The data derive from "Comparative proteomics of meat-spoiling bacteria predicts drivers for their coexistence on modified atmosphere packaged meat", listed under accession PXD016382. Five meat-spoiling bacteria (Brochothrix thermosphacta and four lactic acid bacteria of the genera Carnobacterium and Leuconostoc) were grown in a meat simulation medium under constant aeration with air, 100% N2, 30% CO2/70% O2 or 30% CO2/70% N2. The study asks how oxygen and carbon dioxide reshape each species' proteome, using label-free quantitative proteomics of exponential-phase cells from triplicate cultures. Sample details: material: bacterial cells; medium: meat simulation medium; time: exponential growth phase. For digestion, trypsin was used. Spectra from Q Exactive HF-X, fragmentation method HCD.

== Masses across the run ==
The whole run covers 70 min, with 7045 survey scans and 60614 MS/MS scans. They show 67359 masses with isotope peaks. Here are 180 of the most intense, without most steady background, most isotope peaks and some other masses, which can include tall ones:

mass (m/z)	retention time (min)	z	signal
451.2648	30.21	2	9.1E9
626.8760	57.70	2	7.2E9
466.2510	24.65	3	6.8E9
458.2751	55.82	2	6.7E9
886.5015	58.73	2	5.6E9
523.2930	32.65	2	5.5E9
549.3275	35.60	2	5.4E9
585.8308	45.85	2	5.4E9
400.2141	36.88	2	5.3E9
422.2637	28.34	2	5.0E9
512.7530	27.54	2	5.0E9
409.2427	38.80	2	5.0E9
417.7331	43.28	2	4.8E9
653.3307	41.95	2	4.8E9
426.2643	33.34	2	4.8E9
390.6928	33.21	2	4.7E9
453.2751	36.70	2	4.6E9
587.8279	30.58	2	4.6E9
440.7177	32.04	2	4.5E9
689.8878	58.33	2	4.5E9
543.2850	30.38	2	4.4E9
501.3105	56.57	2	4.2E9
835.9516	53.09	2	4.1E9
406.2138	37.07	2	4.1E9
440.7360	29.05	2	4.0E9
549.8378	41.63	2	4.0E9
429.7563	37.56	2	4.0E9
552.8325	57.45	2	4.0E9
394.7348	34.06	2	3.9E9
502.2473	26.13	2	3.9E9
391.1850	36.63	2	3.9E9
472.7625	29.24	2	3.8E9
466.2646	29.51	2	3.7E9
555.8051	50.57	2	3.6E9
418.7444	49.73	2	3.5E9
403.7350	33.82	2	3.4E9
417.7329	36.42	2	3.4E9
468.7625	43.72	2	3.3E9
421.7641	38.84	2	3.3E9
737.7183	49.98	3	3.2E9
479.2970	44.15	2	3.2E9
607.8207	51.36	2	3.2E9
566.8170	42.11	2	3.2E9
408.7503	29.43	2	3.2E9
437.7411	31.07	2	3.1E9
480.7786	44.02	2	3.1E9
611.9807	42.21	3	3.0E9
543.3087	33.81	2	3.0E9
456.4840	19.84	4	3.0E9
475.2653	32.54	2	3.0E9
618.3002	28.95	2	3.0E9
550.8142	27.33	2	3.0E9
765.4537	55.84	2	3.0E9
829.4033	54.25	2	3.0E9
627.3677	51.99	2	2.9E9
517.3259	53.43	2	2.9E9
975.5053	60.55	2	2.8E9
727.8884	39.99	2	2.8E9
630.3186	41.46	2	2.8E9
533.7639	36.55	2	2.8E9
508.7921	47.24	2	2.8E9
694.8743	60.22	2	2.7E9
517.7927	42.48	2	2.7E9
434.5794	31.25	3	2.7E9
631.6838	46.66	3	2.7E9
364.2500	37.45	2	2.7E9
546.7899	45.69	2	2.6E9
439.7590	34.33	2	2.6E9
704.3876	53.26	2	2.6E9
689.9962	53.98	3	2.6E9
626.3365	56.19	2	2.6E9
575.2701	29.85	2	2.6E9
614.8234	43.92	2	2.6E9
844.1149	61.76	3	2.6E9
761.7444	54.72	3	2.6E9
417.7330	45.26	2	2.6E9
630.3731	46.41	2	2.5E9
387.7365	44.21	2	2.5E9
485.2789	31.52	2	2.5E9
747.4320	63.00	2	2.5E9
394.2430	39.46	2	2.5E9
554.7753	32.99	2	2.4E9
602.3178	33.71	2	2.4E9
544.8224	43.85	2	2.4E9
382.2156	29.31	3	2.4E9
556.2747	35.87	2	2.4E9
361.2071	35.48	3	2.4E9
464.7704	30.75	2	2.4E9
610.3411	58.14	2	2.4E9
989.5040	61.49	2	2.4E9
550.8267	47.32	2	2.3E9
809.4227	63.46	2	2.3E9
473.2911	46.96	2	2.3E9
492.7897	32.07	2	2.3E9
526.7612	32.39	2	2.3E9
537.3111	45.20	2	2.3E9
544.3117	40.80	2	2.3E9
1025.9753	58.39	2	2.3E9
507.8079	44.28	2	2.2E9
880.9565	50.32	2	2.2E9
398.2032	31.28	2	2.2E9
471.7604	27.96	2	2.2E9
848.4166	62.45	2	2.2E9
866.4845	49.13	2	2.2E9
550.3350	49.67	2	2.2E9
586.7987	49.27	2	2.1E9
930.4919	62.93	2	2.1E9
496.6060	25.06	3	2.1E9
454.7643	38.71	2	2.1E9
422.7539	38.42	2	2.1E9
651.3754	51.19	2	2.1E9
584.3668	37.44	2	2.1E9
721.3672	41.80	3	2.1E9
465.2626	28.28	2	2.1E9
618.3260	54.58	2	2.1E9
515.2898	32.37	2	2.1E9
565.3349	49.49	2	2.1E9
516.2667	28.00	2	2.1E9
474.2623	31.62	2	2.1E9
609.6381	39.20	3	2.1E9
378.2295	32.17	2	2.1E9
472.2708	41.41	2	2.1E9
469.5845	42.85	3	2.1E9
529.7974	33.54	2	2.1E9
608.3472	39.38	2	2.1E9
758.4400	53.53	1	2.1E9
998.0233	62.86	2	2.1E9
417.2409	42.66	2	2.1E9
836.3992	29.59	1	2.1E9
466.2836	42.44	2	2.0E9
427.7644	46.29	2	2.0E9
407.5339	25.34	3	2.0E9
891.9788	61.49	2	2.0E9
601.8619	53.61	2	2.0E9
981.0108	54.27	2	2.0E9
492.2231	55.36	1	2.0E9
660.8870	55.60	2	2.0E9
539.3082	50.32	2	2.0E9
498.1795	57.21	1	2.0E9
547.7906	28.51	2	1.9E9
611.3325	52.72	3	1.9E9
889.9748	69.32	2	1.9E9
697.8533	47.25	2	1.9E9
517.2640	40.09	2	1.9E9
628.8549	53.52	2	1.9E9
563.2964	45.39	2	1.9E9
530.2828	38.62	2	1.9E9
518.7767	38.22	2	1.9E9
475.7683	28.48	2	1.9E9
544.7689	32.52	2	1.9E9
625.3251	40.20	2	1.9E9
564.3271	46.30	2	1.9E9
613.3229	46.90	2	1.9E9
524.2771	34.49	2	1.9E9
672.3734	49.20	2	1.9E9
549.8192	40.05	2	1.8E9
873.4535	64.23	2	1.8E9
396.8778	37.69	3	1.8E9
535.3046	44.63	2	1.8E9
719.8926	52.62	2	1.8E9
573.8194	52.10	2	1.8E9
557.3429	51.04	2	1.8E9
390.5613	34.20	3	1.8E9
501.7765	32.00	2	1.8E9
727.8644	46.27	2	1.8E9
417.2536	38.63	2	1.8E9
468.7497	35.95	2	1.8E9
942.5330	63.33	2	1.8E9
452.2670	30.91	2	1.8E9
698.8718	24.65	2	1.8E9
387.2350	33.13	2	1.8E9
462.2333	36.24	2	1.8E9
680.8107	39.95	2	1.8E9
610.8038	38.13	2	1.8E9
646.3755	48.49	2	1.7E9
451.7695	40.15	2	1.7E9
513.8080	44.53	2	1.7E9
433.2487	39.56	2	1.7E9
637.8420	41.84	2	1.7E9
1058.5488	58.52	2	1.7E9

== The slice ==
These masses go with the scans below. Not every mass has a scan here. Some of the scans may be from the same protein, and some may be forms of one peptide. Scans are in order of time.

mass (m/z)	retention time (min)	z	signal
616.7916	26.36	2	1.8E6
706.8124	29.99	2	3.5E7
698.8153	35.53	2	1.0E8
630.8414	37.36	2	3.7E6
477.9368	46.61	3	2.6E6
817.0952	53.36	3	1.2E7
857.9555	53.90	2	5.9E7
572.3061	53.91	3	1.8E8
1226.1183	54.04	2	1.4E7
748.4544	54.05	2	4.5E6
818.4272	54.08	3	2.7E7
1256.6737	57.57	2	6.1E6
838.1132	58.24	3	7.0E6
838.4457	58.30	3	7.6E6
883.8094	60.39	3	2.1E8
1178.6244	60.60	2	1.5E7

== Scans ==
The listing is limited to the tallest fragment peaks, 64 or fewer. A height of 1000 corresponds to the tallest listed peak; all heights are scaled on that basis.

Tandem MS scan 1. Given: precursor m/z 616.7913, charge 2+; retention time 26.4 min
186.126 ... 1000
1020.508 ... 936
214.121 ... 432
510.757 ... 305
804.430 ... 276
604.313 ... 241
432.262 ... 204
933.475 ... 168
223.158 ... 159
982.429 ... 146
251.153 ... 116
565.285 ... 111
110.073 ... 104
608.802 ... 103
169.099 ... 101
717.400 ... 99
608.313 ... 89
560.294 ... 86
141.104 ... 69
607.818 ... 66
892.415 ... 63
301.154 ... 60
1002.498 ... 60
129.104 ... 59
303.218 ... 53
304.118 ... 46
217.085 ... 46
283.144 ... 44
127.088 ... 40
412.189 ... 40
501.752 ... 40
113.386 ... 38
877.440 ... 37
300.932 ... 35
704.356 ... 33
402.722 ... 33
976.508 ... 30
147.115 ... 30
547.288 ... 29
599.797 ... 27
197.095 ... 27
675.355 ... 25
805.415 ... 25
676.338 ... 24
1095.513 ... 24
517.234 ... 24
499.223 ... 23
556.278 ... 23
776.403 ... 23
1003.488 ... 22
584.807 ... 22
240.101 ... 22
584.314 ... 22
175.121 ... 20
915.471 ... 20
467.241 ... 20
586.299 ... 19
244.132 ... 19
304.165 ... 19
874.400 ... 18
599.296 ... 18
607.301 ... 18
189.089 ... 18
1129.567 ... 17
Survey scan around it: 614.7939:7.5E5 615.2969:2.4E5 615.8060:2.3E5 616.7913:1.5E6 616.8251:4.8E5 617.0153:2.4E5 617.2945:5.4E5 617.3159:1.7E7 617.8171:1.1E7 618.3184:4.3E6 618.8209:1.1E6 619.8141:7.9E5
Top candidate: no confident match

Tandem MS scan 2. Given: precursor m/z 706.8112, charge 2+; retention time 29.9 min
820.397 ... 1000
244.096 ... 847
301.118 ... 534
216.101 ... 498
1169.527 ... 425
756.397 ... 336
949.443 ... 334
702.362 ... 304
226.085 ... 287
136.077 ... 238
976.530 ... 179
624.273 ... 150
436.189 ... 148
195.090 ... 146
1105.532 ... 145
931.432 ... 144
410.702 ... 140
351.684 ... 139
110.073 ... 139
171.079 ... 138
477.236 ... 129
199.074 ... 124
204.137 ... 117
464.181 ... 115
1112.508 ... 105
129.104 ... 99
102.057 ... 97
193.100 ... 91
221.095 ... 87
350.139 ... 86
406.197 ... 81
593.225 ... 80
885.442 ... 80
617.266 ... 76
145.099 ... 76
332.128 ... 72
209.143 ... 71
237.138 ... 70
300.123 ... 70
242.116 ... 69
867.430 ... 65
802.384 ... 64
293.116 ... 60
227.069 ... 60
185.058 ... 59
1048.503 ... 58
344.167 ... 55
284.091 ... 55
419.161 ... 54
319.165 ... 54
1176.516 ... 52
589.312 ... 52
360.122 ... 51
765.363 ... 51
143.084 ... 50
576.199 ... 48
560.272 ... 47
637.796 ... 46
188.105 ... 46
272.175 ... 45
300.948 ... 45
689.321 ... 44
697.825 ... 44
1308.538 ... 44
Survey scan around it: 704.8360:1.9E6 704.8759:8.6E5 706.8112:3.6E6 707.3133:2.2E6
Top candidate: NEGYEPVM[Oxidation]ASDGK (prob. 0.99)
Peak identities: 204.14 [y2 +GK] | 319.17 [y3 +D] | 406.20 [y4 +S] | 477.24 [y5 +A] | 624.27 [y6 +M[Oxidation]] | 820.40 [y8 +PV] | 410.70 [y8^2] | 949.44 [y9 +E] | 1112.51 [y10 +Y] | 1169.53 [y11 +G] | 244.10 [b2 +NE] | 301.12 [b3 +G] | 464.18 [b4 +Y] | 593.23 [b5 +E] | 129.10 [y1-18] | 560.27 [y6-64] | 756.40 [y8-64] | 802.38 [y8-18] | 885.44 [y9-64] | 931.43 [y9-18] | 1048.50 [y10-64] | 1105.53 [y11-64] | 226.09 [b2-18] | 227.07 [b2-17] | 284.09 [b3-17] | 576.20 [b5-17] | 216.10 [a2] | 436.19 [a4] | 193.10 [GY-28 internal] | 221.10 [GY internal] | 293.12 [YE internal] | 332.13 [EGY-18 internal] | 344.17 [PVM[Oxidation] internal] | 350.14 [EGY internal] | 617.27 [PVM[Oxidation]ASD internal] | 102.06 [immonium E] | 136.08 [immonium Y]

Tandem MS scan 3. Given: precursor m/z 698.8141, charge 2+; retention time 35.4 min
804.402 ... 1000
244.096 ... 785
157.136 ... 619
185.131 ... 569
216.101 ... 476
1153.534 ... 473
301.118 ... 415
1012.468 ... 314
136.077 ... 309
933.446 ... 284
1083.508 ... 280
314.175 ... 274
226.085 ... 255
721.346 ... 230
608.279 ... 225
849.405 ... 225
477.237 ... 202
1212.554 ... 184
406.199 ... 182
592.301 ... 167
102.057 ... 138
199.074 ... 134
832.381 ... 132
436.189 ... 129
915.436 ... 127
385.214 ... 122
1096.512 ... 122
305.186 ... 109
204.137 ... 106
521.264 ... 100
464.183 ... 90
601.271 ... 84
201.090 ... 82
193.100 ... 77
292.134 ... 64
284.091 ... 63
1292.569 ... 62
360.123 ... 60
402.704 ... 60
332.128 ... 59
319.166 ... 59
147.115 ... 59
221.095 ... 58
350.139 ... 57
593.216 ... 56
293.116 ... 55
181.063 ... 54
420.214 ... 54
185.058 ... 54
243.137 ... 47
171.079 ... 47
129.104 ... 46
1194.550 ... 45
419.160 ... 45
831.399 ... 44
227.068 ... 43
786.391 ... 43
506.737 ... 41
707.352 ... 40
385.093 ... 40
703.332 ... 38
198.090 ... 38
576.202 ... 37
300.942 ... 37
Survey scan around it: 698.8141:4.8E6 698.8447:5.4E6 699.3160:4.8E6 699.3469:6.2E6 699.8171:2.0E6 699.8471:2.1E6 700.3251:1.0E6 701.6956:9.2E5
Against scan 2, this peptide measures about 15.99 Da lighter. Recurring here: that scan's b2, b3, b4, y2, y3, y4 and y5. Moved by the same mass, divided by the ion's charge: that scan's y6 to 608.28, y8 to 804.40, y8^2 to 402.70, y9 to 933.45, y10 to 1096.51.
Top candidate: NEGYEPVMASDGK (prob. 0.99)
Peak identities: 147.12 [y1 +K] | 204.14 [y2 +G] | 319.17 [y3 +D] | 406.20 [y4 +S] | 477.24 [y5 +A] | 608.28 [y6 +M] | 707.35 [y7 +V] | 804.40 [y8 +P] | 402.70 [y8^2] | 933.45 [y9 +E] | 1096.51 [y10 +Y] | 1153.53 [y11 +G] | 244.10 [b2 +NE] | 301.12 [b3 +G] | 464.18 [b4 +Y] | 129.10 [y1-18] | 786.39 [y8-18] | 915.44 [y9-18] | 226.09 [b2-18] | 227.07 [b2-17] | 284.09 [b3-17] | 576.20 [b5-17] | 216.10 [a2] | 436.19 [a4] | 193.10 [GY-28 internal] | 221.10 [GY internal] | 293.12 [YE internal] | 332.13 [EGY-18 internal] | 350.14 [EGY internal] | 601.27 [PVMASD internal] | 102.06 [immonium E] | 136.08 [immonium Y]
Another precursor seems to contribute: ALEAYQEATDGTK, 2+, precursor 698.84. Ions: 185.13 [b2] | 305.19 [y3] | 314.18 [b3] | 385.21 [b4] | 420.21 [y4] | 521.26 [y5] | 592.30 [y6] | 721.35 [y7] | 849.41 [y8] | 1012.47 [y9] | 1083.51 [y10] | 1212.55 [y11]

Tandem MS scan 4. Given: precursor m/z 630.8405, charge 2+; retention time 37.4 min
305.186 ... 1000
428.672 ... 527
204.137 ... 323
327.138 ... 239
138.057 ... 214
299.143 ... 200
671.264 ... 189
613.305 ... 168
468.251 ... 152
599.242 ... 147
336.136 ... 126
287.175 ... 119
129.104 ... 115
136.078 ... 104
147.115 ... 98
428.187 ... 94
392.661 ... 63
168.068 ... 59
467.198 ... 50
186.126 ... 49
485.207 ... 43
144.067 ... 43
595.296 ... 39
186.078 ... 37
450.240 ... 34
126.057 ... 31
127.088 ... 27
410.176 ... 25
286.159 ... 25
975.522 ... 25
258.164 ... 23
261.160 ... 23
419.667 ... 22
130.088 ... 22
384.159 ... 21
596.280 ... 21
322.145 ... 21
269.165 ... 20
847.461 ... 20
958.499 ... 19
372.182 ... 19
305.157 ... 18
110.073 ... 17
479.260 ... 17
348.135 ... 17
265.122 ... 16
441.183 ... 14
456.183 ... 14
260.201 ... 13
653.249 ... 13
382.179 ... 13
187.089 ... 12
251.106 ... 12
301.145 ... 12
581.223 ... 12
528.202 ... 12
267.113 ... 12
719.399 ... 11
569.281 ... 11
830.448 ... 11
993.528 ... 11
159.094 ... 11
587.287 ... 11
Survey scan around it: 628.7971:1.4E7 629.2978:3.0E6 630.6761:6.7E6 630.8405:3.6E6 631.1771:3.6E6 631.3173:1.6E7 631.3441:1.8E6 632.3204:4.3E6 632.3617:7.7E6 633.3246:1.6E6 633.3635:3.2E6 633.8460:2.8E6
Top candidate: VWQQESVVSAK (prob. 0.99)
Peak identities: 147.12 [y1 +K] | 305.19 [y3 +SA] | 719.40 [y7] | 847.46 [y8 +Q] | 975.52 [y9 +Q] | 286.16 [b2 +VW] | 129.10 [y1-18] | 130.09 [y1-17] | 287.18 [y3-18] | 958.50 [y9-17] | 479.26 [y9-18^2] | 258.16 [a2] | 159.09 [immonium W]

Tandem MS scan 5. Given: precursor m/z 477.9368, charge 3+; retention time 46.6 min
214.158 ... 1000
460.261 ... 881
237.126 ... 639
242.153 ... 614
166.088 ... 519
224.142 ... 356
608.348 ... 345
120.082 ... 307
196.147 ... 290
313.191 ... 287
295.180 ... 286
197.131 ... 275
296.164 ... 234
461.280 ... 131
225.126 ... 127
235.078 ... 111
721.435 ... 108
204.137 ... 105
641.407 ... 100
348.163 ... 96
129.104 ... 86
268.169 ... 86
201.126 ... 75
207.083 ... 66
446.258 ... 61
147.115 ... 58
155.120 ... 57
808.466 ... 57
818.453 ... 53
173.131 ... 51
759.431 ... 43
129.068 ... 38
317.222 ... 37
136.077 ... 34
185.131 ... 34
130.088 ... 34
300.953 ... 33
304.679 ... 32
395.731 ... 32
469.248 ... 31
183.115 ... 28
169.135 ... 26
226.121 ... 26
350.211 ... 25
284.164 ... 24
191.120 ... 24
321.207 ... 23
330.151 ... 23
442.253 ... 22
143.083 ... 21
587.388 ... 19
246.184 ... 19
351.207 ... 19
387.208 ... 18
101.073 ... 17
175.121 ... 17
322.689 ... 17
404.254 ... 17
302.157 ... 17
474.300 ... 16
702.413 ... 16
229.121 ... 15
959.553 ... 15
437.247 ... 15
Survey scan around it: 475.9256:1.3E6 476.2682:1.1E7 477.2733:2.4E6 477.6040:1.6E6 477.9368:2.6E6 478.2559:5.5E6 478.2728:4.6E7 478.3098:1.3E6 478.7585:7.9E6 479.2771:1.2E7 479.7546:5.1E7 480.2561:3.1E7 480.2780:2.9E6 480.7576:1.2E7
Top candidate: VDKESLGDLDLVK isolated at M+1 (prob. 0.90)
Peak identities: 147.12 [y1 +K] | 246.18 [y2 +V] | 474.30 [y4 +DL] | 587.39 [y5 +L] | 702.41 [y6 +D] | 759.43 [y7 +G] | 959.55 [y9 +SL] | 129.10 [y1-18] | 130.09 [y1-17]

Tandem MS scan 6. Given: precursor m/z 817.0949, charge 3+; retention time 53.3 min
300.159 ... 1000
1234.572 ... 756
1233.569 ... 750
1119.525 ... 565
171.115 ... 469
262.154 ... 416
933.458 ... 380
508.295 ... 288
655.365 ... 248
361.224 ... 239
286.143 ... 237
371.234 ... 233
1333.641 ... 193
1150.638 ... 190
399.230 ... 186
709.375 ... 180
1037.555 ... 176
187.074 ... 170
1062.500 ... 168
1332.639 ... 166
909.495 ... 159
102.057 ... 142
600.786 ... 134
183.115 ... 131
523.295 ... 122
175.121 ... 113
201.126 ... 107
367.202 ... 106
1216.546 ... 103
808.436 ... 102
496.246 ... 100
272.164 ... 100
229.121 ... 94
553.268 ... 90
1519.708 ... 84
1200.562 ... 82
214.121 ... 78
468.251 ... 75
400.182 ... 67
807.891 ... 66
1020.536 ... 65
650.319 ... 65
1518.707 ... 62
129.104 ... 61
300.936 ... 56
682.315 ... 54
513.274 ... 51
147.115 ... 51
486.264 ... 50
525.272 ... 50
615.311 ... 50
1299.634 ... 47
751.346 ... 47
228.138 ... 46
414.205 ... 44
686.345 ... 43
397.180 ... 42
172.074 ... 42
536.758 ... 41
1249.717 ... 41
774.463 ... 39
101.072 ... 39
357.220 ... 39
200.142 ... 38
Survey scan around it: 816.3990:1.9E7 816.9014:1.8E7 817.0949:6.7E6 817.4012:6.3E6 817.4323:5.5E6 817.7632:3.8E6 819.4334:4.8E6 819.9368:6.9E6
Top candidate: DKIEEATNGNQVIQTVWGVGYK (prob. 0.98)
Peak identities: 147.12 [y1 +K] | 367.20 [y3 +GY] | 523.30 [y5 +GV] | 262.15 [y5^2] | 709.38 [y6 +W] | 909.50 [y8 +TV] | 1037.56 [y9 +Q] | 1150.64 [y10 +I] | 1249.72 [y11 +V] | 357.22 [b3 +DKI] | 486.26 [b4 +E] | 615.31 [b5 +E] | 686.35 [b6 +A] | 536.76 [b10^2] | 1200.56 [b11 +Q] | 600.79 [b11^2] | 1299.63 [b12 +V] | 650.32 [b12^2] | 129.10 [y1-18] | 1020.54 [y9-17] | 468.25 [b4-18] | 101.07 [immonium Q] | 102.06 [immonium E]
Another precursor seems to contribute: IGEVNGEDYFFVSR, 2+, precursor 816.40. Ions: 171.12 [b2] | 175.12 [y1] | 300.16 [b3] | 361.22 [y3] | 399.23 [b4] | 508.30 [y4] | 513.27 [b5] | 655.37 [y5] | 933.46 [y7] | 1062.50 [y8] | 1119.53 [y9] | 1233.57 [y10] | 1332.64 [y11] | 1518.71 [y13]

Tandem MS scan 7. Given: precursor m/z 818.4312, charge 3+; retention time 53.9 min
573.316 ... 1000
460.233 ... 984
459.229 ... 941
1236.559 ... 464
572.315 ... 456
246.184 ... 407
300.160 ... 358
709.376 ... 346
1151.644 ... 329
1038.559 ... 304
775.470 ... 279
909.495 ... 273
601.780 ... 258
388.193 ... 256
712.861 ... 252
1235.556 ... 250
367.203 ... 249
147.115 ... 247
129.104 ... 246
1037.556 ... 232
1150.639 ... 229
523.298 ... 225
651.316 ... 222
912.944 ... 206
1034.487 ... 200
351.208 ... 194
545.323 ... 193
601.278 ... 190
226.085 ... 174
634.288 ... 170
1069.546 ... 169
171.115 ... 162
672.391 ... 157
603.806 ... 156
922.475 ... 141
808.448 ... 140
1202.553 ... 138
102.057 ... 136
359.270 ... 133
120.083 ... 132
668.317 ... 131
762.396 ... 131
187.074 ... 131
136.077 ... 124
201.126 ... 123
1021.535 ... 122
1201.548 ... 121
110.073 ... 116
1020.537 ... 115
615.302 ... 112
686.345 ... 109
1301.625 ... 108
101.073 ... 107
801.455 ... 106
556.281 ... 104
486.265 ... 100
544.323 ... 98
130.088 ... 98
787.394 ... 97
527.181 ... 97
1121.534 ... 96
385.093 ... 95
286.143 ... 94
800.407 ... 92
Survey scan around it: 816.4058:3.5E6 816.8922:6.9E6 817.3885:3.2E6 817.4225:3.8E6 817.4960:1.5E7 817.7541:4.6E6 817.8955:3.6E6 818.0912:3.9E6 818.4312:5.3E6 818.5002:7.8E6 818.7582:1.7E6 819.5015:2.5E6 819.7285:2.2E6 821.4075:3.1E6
Top candidate: DKIEEATNGDQVIQTVWGVGYK isolated at M+3 (prob. 0.90); DKIEEATN[Deamidated]GDQVIQTVWGVGYK isolated at M+2 (prob. 0.10)
The extra dalton could be deamidation or an isotope peak.
Peak identities under the best match: 147.12 [y1 +K] | 367.20 [y3 +GY] | 523.30 [y5 +GV] | 709.38 [y6 +W] | 808.45 [y7 +V] | 909.50 [y8 +T] | 1037.56 [y9 +Q] | 1150.64 [y10 +I] | 486.27 [b4] | 615.30 [b5 +E] | 686.35 [b6 +A] | 787.39 [b7 +T] | 1201.55 [b11] | 601.28 [b11^2] | 129.10 [y1-18] | 130.09 [y1-17] | 1020.54 [y9-17] | 101.07 [immonium Q] | 102.06 [immonium E] | 136.08 [immonium Y] | 601.78 [b11^2 iso1] | 1021.54 [y9-17 iso1] | 1038.56 [y9 iso1] | 1151.64 [y10 iso1] | 1202.55 [b11 iso1]

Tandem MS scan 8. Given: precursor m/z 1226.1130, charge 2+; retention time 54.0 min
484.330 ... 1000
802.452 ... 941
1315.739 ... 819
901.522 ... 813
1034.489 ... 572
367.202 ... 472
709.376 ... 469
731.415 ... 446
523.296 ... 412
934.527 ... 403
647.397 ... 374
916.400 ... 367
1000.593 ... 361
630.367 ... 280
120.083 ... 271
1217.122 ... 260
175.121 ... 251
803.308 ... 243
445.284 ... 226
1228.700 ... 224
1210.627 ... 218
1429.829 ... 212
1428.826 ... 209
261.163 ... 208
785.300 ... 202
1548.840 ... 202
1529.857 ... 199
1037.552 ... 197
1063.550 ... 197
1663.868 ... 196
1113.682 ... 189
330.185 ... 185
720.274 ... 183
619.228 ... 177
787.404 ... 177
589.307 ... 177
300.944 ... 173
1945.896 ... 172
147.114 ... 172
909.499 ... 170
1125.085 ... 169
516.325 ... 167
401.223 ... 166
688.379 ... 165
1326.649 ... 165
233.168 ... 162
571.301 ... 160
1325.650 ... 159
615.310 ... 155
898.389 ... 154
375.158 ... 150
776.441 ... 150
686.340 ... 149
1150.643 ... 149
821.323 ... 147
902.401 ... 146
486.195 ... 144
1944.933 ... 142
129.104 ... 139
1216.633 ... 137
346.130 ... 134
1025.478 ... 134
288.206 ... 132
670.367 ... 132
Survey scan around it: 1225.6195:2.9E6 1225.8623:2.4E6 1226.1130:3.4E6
Top candidate: DKIEEATNGDQVIQTVWGVGYK isolated at M+1 (prob. 0.45); DKIEEATN[Deamidated]GDQVIQTVWGVGYK (prob. 0.35)
Peak identities under the best match: 147.11 [y1 +K] | 367.20 [y3 +GY] | 523.30 [y5 +GV] | 709.38 [y6 +W] | 909.50 [y8 +TV] | 1037.55 [y9 +Q] | 1150.64 [y10 +I] | 1663.87 [y15] | 615.31 [b5] | 686.34 [b6 +A] | 787.40 [b7 +T] | 129.10 [y1-18] | 1216.63 [precursor-18^2] | 1217.12 [precursor-17^2]

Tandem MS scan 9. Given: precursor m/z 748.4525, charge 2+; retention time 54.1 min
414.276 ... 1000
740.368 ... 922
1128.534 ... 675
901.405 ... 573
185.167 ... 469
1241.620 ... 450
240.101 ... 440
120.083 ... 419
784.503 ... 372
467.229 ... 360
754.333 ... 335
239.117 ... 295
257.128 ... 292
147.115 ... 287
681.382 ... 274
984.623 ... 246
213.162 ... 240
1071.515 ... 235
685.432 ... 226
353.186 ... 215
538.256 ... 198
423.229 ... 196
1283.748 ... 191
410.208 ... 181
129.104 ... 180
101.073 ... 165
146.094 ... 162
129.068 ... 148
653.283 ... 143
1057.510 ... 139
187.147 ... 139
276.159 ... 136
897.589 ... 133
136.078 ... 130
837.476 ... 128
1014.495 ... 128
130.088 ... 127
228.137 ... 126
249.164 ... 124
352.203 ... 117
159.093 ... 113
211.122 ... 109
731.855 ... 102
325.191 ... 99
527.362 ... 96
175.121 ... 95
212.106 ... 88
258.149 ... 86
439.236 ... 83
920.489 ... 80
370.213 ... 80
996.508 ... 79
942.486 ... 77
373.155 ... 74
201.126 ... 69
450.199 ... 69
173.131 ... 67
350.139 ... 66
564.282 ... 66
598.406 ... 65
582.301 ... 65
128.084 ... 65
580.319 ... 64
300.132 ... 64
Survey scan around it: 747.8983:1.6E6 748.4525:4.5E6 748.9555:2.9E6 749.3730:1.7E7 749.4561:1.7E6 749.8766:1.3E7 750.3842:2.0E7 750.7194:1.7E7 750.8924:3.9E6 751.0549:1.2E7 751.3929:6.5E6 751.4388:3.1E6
Top candidate: IVGNQSIVSAIPGLK (prob. 0.99)
Peak identities: 147.12 [y1 +K] | 414.28 [y4 +PGL] | 527.36 [y5 +I] | 598.41 [y6 +A] | 685.43 [y7 +S] | 784.50 [y8 +V] | 897.59 [y9 +I] | 984.62 [y10 +S] | 1283.75 [y13 +GNQ] | 213.16 [b2 +IV] | 129.10 [y1-18] | 130.09 [y1-17] | 582.30 [b6-17] | 185.17 [a2] | 258.15 [VSA internal] | 300.13 [GNQ internal] | 101.07 [immonium Q]

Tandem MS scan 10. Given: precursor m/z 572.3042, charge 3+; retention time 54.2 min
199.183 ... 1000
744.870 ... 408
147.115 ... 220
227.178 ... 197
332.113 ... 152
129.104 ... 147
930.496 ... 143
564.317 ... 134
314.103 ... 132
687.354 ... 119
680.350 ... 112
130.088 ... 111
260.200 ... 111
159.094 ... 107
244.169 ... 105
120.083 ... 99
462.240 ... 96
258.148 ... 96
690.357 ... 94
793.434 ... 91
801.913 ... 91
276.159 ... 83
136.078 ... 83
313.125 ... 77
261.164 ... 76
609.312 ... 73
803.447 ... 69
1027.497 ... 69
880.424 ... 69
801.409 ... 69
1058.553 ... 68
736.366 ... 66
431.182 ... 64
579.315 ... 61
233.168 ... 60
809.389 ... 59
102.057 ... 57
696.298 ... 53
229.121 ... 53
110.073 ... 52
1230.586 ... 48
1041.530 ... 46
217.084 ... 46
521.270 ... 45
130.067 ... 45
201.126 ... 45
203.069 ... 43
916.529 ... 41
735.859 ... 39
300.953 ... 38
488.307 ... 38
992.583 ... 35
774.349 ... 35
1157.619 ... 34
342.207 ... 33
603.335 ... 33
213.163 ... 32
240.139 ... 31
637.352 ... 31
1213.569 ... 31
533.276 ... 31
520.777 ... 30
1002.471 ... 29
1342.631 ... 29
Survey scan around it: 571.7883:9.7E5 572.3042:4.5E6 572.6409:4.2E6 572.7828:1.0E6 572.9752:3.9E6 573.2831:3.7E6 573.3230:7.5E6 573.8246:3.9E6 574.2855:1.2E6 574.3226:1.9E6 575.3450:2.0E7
Top candidate: LIDSEVQHLAFWEK (prob. 0.99)
Peak identities: 147.12 [y1 +K] | 276.16 [y2 +E] | 462.24 [y3 +W] | 609.31 [y4 +F] | 680.35 [y5 +A] | 793.43 [y6 +L] | 930.50 [y7 +H] | 1058.55 [y8 +Q] | 1157.62 [y9 +V] | 579.32 [y9^2] | 687.35 [y11^2 +SE] | 744.87 [y12^2 +D] | 801.41 [y13^2 +I] | 227.18 [b2 +LI] | 342.21 [b3 +D] | 129.10 [y1-18] | 130.09 [y1-17] | 258.15 [y2-18] | 1041.53 [y8-17] | 520.78 [y8-18^2] | 521.27 [y8-17^2] | 735.86 [y12-18^2] | 199.18 [a2] | 201.13 [ID-28 internal] | 203.07 [DS internal] | 217.08 [SE internal] | 229.12 [ID internal] | 314.10 [DSE-18 internal] | 332.11 [DSE internal] | 431.18 [DSEV internal] | 102.06 [immonium E] | 110.07 [immonium H] | 120.08 [immonium F] | 159.09 [immonium W] | 736.37 [y12-18^2 iso1] | 801.91 [y13^2 iso1]

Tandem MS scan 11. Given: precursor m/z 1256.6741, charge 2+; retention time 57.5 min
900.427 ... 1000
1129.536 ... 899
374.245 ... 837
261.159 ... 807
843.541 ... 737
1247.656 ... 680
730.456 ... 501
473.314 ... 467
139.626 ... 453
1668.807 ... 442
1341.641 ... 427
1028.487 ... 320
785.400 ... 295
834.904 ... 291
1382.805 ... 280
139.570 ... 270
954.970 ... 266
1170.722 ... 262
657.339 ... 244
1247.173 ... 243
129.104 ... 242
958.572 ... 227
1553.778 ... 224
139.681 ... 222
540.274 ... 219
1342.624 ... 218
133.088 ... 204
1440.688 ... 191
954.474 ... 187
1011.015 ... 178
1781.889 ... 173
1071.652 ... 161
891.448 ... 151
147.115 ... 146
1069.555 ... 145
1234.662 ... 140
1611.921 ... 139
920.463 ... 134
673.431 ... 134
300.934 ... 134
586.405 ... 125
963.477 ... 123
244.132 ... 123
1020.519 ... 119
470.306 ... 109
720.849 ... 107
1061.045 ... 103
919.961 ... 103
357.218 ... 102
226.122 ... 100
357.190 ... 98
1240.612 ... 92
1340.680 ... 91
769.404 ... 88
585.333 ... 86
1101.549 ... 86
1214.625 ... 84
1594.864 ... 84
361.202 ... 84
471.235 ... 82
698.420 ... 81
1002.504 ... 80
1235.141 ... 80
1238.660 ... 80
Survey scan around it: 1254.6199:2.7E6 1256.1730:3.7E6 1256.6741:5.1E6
Top candidate: RAENSVQDQTPDVLDIGSLVINK isolated at M+1 (prob. 0.99)
Peak identities: 147.12 [y1 +K] | 261.16 [y2 +N] | 374.25 [y3 +I] | 473.31 [y4 +V] | 586.41 [y5 +L] | 673.43 [y6 +S] | 730.46 [y7 +G] | 843.54 [y8 +I] | 958.57 [y9 +D] | 1071.65 [y10 +L] | 1170.72 [y11 +V] | 1382.81 [y13 +PD] | 1611.92 [y15 +QT] | 357.19 [b3 +RAE] | 471.24 [b4 +N] | 657.34 [b6 +SV] | 785.40 [b7 +Q] | 900.43 [b8 +D] | 1028.49 [b9 +Q] | 1129.54 [b10 +T] | 1440.69 [b13 +PDV] | 720.85 [b13^2] | 1553.78 [b14 +L] | 1668.81 [b15 +D] | 834.90 [b15^2] | 1781.89 [b16 +I] | 891.45 [b16^2] | 919.96 [b17^2 +G] | 963.48 [b18^2 +S] | 1069.56 [b20^2 +LV] | 129.10 [y1-18] | 244.13 [y2-17] | 357.22 [y3-17] | 954.47 [b18-18^2] | 954.97 [b18-17^2] | 1011.02 [b19-18^2] | 1061.05 [b20-17^2] | 1101.55 [a10] | 1247.17 [precursor-18^2] | 1247.66 [precursor-17^2] | 540.27 [PDVLD internal] | 920.46 [b17^2 iso1]

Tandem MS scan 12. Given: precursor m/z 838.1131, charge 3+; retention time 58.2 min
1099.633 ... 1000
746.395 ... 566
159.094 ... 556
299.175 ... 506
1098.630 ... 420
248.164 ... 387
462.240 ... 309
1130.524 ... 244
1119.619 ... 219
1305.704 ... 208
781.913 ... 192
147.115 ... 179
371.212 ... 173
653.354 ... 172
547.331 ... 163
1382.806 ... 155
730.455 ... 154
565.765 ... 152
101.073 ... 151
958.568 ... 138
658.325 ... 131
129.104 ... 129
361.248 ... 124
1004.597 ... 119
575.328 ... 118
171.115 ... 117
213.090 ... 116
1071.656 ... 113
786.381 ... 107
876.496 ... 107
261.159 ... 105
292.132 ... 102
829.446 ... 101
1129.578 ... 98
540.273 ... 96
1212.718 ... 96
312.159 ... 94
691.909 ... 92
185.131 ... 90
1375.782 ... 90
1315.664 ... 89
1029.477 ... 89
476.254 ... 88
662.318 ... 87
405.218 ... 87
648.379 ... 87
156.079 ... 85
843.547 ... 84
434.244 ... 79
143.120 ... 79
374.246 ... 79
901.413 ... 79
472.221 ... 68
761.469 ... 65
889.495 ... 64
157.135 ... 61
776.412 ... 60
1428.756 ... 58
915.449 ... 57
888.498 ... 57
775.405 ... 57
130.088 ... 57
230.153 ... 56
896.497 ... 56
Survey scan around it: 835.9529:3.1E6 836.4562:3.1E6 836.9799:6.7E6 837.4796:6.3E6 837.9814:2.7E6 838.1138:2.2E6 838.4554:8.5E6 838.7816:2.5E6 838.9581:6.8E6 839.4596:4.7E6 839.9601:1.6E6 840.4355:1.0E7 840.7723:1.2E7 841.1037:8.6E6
Top candidate: RAEN[Deamidated]SVQDQTPDVLDIGSLVINK (prob. 0.95)
Peak identities: 147.12 [y1 +K] | 261.16 [y2 +N] | 374.25 [y3 +I] | 730.46 [y7] | 843.55 [y8 +I] | 958.57 [y9 +D] | 1071.66 [y10 +L] | 1382.81 [y13 +PDV] | 691.91 [y13^2] | 472.22 [b4] | 658.33 [b6 +SV] | 786.38 [b7 +Q] | 901.41 [b8 +D] | 1029.48 [b9 +Q] | 1130.52 [b10 +T] | 565.77 [b10^2] | 129.10 [y1-18] | 130.09 [y1-17] | 101.07 [immonium Q]

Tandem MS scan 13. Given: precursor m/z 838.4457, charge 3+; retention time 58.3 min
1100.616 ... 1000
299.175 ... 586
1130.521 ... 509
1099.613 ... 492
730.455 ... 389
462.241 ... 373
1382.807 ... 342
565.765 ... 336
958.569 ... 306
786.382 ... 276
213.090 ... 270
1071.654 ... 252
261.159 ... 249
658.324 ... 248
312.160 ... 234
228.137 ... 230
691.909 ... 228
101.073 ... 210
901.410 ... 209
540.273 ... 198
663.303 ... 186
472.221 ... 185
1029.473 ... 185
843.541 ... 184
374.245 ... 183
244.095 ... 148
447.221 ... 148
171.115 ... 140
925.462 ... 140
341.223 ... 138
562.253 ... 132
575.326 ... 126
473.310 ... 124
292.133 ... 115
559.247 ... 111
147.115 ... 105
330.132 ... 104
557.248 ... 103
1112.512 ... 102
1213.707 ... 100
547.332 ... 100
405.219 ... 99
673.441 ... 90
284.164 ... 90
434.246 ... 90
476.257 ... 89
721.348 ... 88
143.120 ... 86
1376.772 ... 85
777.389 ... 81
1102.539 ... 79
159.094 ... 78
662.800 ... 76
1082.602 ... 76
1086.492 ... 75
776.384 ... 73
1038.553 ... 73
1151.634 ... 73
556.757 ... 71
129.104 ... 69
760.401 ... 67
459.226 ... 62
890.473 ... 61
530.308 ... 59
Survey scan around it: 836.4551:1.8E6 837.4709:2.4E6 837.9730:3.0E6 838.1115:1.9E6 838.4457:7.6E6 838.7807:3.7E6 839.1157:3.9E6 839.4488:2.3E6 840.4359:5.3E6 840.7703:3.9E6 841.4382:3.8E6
Top candidate: RAEN[Deamidated]SVQDQTPDVLDIGSLVINK isolated at M+1 (prob. 0.90)
Peak identities: 147.12 [y1 +K] | 261.16 [y2 +N] | 374.25 [y3 +I] | 473.31 [y4 +V] | 730.46 [y7 +GSL] | 843.54 [y8 +I] | 958.57 [y9 +D] | 1071.65 [y10 +L] | 1382.81 [y13 +PDV] | 691.91 [y13^2] | 472.22 [b4] | 658.32 [b6 +SV] | 786.38 [b7 +Q] | 901.41 [b8 +D] | 1029.47 [b9 +Q] | 1130.52 [b10 +T] | 565.77 [b10^2] | 721.35 [b13^2 +PDV] | 129.10 [y1-18] | 1112.51 [b10-18] | 556.76 [b10-18^2] | 557.25 [b10-17^2] | 662.80 [b12-18^2] | 143.12 [IG-28 internal] | 171.12 [IG internal] | 213.09 [PD internal] | 228.14 [VQ internal] | 244.10 [QD internal] | 312.16 [PDV internal] | 540.27 [PDVLD internal] | 101.07 [immonium Q] | 663.30 [b12-18^2 iso1]

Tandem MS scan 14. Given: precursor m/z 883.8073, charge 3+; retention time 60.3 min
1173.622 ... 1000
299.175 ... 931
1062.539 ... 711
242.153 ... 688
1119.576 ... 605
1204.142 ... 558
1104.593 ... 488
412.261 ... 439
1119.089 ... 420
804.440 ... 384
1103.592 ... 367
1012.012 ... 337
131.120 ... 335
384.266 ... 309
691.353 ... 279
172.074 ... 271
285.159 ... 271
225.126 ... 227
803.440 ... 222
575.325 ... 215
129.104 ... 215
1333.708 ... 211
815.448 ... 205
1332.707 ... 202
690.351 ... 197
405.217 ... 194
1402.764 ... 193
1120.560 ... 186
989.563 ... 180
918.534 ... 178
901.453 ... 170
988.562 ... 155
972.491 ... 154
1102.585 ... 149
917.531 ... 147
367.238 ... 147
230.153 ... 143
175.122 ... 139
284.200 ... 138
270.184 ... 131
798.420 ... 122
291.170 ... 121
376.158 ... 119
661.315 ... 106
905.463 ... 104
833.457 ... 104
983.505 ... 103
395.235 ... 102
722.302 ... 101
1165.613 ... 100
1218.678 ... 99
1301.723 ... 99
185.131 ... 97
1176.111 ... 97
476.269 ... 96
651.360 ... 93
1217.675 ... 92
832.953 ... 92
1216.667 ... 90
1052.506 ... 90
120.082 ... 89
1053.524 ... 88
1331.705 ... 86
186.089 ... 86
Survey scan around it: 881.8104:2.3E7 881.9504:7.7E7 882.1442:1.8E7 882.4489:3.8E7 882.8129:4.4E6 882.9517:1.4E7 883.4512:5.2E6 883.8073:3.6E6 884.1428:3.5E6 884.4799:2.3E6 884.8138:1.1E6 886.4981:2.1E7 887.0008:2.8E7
Top candidate: IQGLITGADDYVTKPFNPLEVMAR isolated at M+1 (prob. 0.99)
Peak identities: 175.12 [y1 +R] | 476.27 [y4 +VMA] | 815.45 [y7 +PLE] | 1173.62 [y10 +PFN] | 1301.72 [y11 +K] | 651.36 [y11^2] | 1402.76 [y12 +T] | 832.95 [y14^2 +YV] | 983.51 [y17^2 +ADD] | 1012.01 [y18^2 +G] | 1062.54 [y19^2 +T] | 1119.09 [y20^2 +I] | 1204.14 [y22^2 +GL] | 242.15 [b2 +IQ] | 299.18 [b3 +G] | 412.26 [b4 +L] | 798.42 [y7-17] | 1053.52 [y19-18^2] | 225.13 [b2-17] | 395.24 [b4-17] | 384.27 [a4] | 186.09 [QG internal] | 230.15 [TK internal] | 284.20 [GLI internal] | 120.08 [immonium F] | 833.46 [y14^2 iso1]

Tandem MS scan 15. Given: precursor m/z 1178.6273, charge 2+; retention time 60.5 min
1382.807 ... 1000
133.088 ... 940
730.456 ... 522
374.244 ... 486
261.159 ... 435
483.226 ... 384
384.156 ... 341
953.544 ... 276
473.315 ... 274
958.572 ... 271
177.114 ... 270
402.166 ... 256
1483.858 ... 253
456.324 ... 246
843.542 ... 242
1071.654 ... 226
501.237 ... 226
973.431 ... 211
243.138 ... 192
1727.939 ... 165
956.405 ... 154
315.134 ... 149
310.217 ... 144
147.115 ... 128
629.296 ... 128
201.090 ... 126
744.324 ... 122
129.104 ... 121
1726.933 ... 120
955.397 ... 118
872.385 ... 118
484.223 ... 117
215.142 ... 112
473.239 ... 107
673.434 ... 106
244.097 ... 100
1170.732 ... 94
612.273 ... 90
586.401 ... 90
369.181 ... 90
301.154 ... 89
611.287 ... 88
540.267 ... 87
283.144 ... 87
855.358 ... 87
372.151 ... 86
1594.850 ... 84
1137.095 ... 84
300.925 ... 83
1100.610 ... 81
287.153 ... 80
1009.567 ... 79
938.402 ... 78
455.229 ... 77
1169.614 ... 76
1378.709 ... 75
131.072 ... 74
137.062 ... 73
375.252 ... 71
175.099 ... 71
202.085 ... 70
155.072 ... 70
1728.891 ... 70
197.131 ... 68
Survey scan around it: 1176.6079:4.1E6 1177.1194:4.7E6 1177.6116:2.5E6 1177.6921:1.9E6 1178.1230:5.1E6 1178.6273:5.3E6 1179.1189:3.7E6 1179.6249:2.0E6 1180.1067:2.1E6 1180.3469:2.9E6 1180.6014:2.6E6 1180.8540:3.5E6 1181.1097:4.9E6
Top candidate: AENSVQDQTPDVLDIGSLVINK isolated at M+1 (prob. 0.99)
Peak identities: 147.12 [y1 +K] | 261.16 [y2 +N] | 374.24 [y3 +I] | 473.32 [y4 +V] | 586.40 [y5 +L] | 673.43 [y6 +S] | 730.46 [y7 +G] | 843.54 [y8 +I] | 958.57 [y9 +D] | 1071.65 [y10 +L] | 1170.73 [y11 +V] | 1382.81 [y13 +PD] | 1483.86 [y14 +T] | 1726.93 [y16 +DQ] | 201.09 [b2 +AE] | 315.13 [b3 +N] | 402.17 [b4 +S] | 501.24 [b5 +V] | 629.30 [b6 +Q] | 744.32 [b7 +D] | 872.39 [b8 +Q] | 973.43 [b9 +T] | 129.10 [y1-18] | 384.16 [b4-18] | 483.23 [b5-18] | 611.29 [b6-18] | 612.27 [b6-17] | 855.36 [b8-17] | 956.41 [b9-17] | 473.24 [a5] | 1169.61 [precursor-17^2] | 202.09 [NS internal] | 244.10 [EN internal] | 283.14 [NSV-18 internal] | 301.15 [NSV internal] | 1727.94 [y16 iso1]

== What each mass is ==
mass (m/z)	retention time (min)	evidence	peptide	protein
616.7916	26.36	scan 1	unlabelled	-
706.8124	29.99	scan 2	NEGYEPVM[Oxidation]ASDGK	DNA-binding response regulator, OmpR family (A0A9Q3SZC8)
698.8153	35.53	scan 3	NEGYEPVMASDGK	DNA-binding response regulator, OmpR family (A0A9Q3SZC8)
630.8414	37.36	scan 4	VWQQESVVSAK	DNA-binding response regulator, OmpR family (A0A9Q3SZC8)
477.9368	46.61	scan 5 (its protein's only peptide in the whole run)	VDKESLGDLDLVK isolated at M+1	PTS system, sucrose-specific IIB component / PTS system, sucrose-specific IIC component (A0A9Q3SXA2) (rests on one peptide)
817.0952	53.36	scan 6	DKIEEATNGNQVIQTVWGVGYK	DNA-binding response regulator, OmpR family (A0A9Q3SZC8)
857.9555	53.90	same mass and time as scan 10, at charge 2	LIDSEVQHLAFWEK	Lactoylglutathione lyase related lyase (A0A9Q3SY66)
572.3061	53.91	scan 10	LIDSEVQHLAFWEK	Lactoylglutathione lyase related lyase (A0A9Q3SY66)
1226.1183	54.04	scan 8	DKIEEATNGDQVIQTVWGVGYK isolated at M+1 (only a guess)	DNA-binding response regulator, OmpR family (A0A9Q3SZC8) (or a close relative), if the peptide is right
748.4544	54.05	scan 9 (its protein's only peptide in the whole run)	IVGNQSIVSAIPGLK	PTS system, sucrose-specific IIB component / PTS system, sucrose-specific IIC component (A0A9Q3SXA2) (rests on one peptide)
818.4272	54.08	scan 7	DKIEEATNGDQVIQTVWGVGYK isolated at M+3	DNA-binding response regulator, OmpR family (A0A9Q3SZC8) (or a close relative)
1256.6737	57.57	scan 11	RAENSVQDQTPDVLDIGSLVINK isolated at M+1	DNA-binding response regulator, OmpR family (A0A9Q3SZC8)
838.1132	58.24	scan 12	RAEN[Deamidated]SVQDQTPDVLDIGSLVINK	DNA-binding response regulator, OmpR family (A0A9Q3SZC8)
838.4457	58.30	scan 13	RAEN[Deamidated]SVQDQTPDVLDIGSLVINK isolated at M+1	DNA-binding response regulator, OmpR family (A0A9Q3SZC8)
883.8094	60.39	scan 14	IQGLITGADDYVTKPFNPLEVMAR isolated at M+1	DNA-binding response regulator, OmpR family (A0A9Q3SZC8)
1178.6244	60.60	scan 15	AENSVQDQTPDVLDIGSLVINK isolated at M+1	DNA-binding response regulator, OmpR family (A0A9Q3SZC8)

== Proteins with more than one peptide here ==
- Scans 2, 3, 4, 6, 7, 11, 12, 13, 14 and 15: 7 peptides of DNA-binding response regulator, OmpR family (C122C_0779, A0A9Q3SZC8). These scans cover residues 22-34, 88-111, 118-140, 183-193 and 204-225 of its 229 residues. 1 of the peptides could also come from a close relative. Scan 8 may belong here too.
- Scans 5 and 9: 2 peptides of PTS system, sucrose-specific IIB component / PTS system, sucrose-specific IIC component (C122C_1137, A0A9Q3SXA2). These scans cover residues 45-57 and 146-160 of its 485 residues.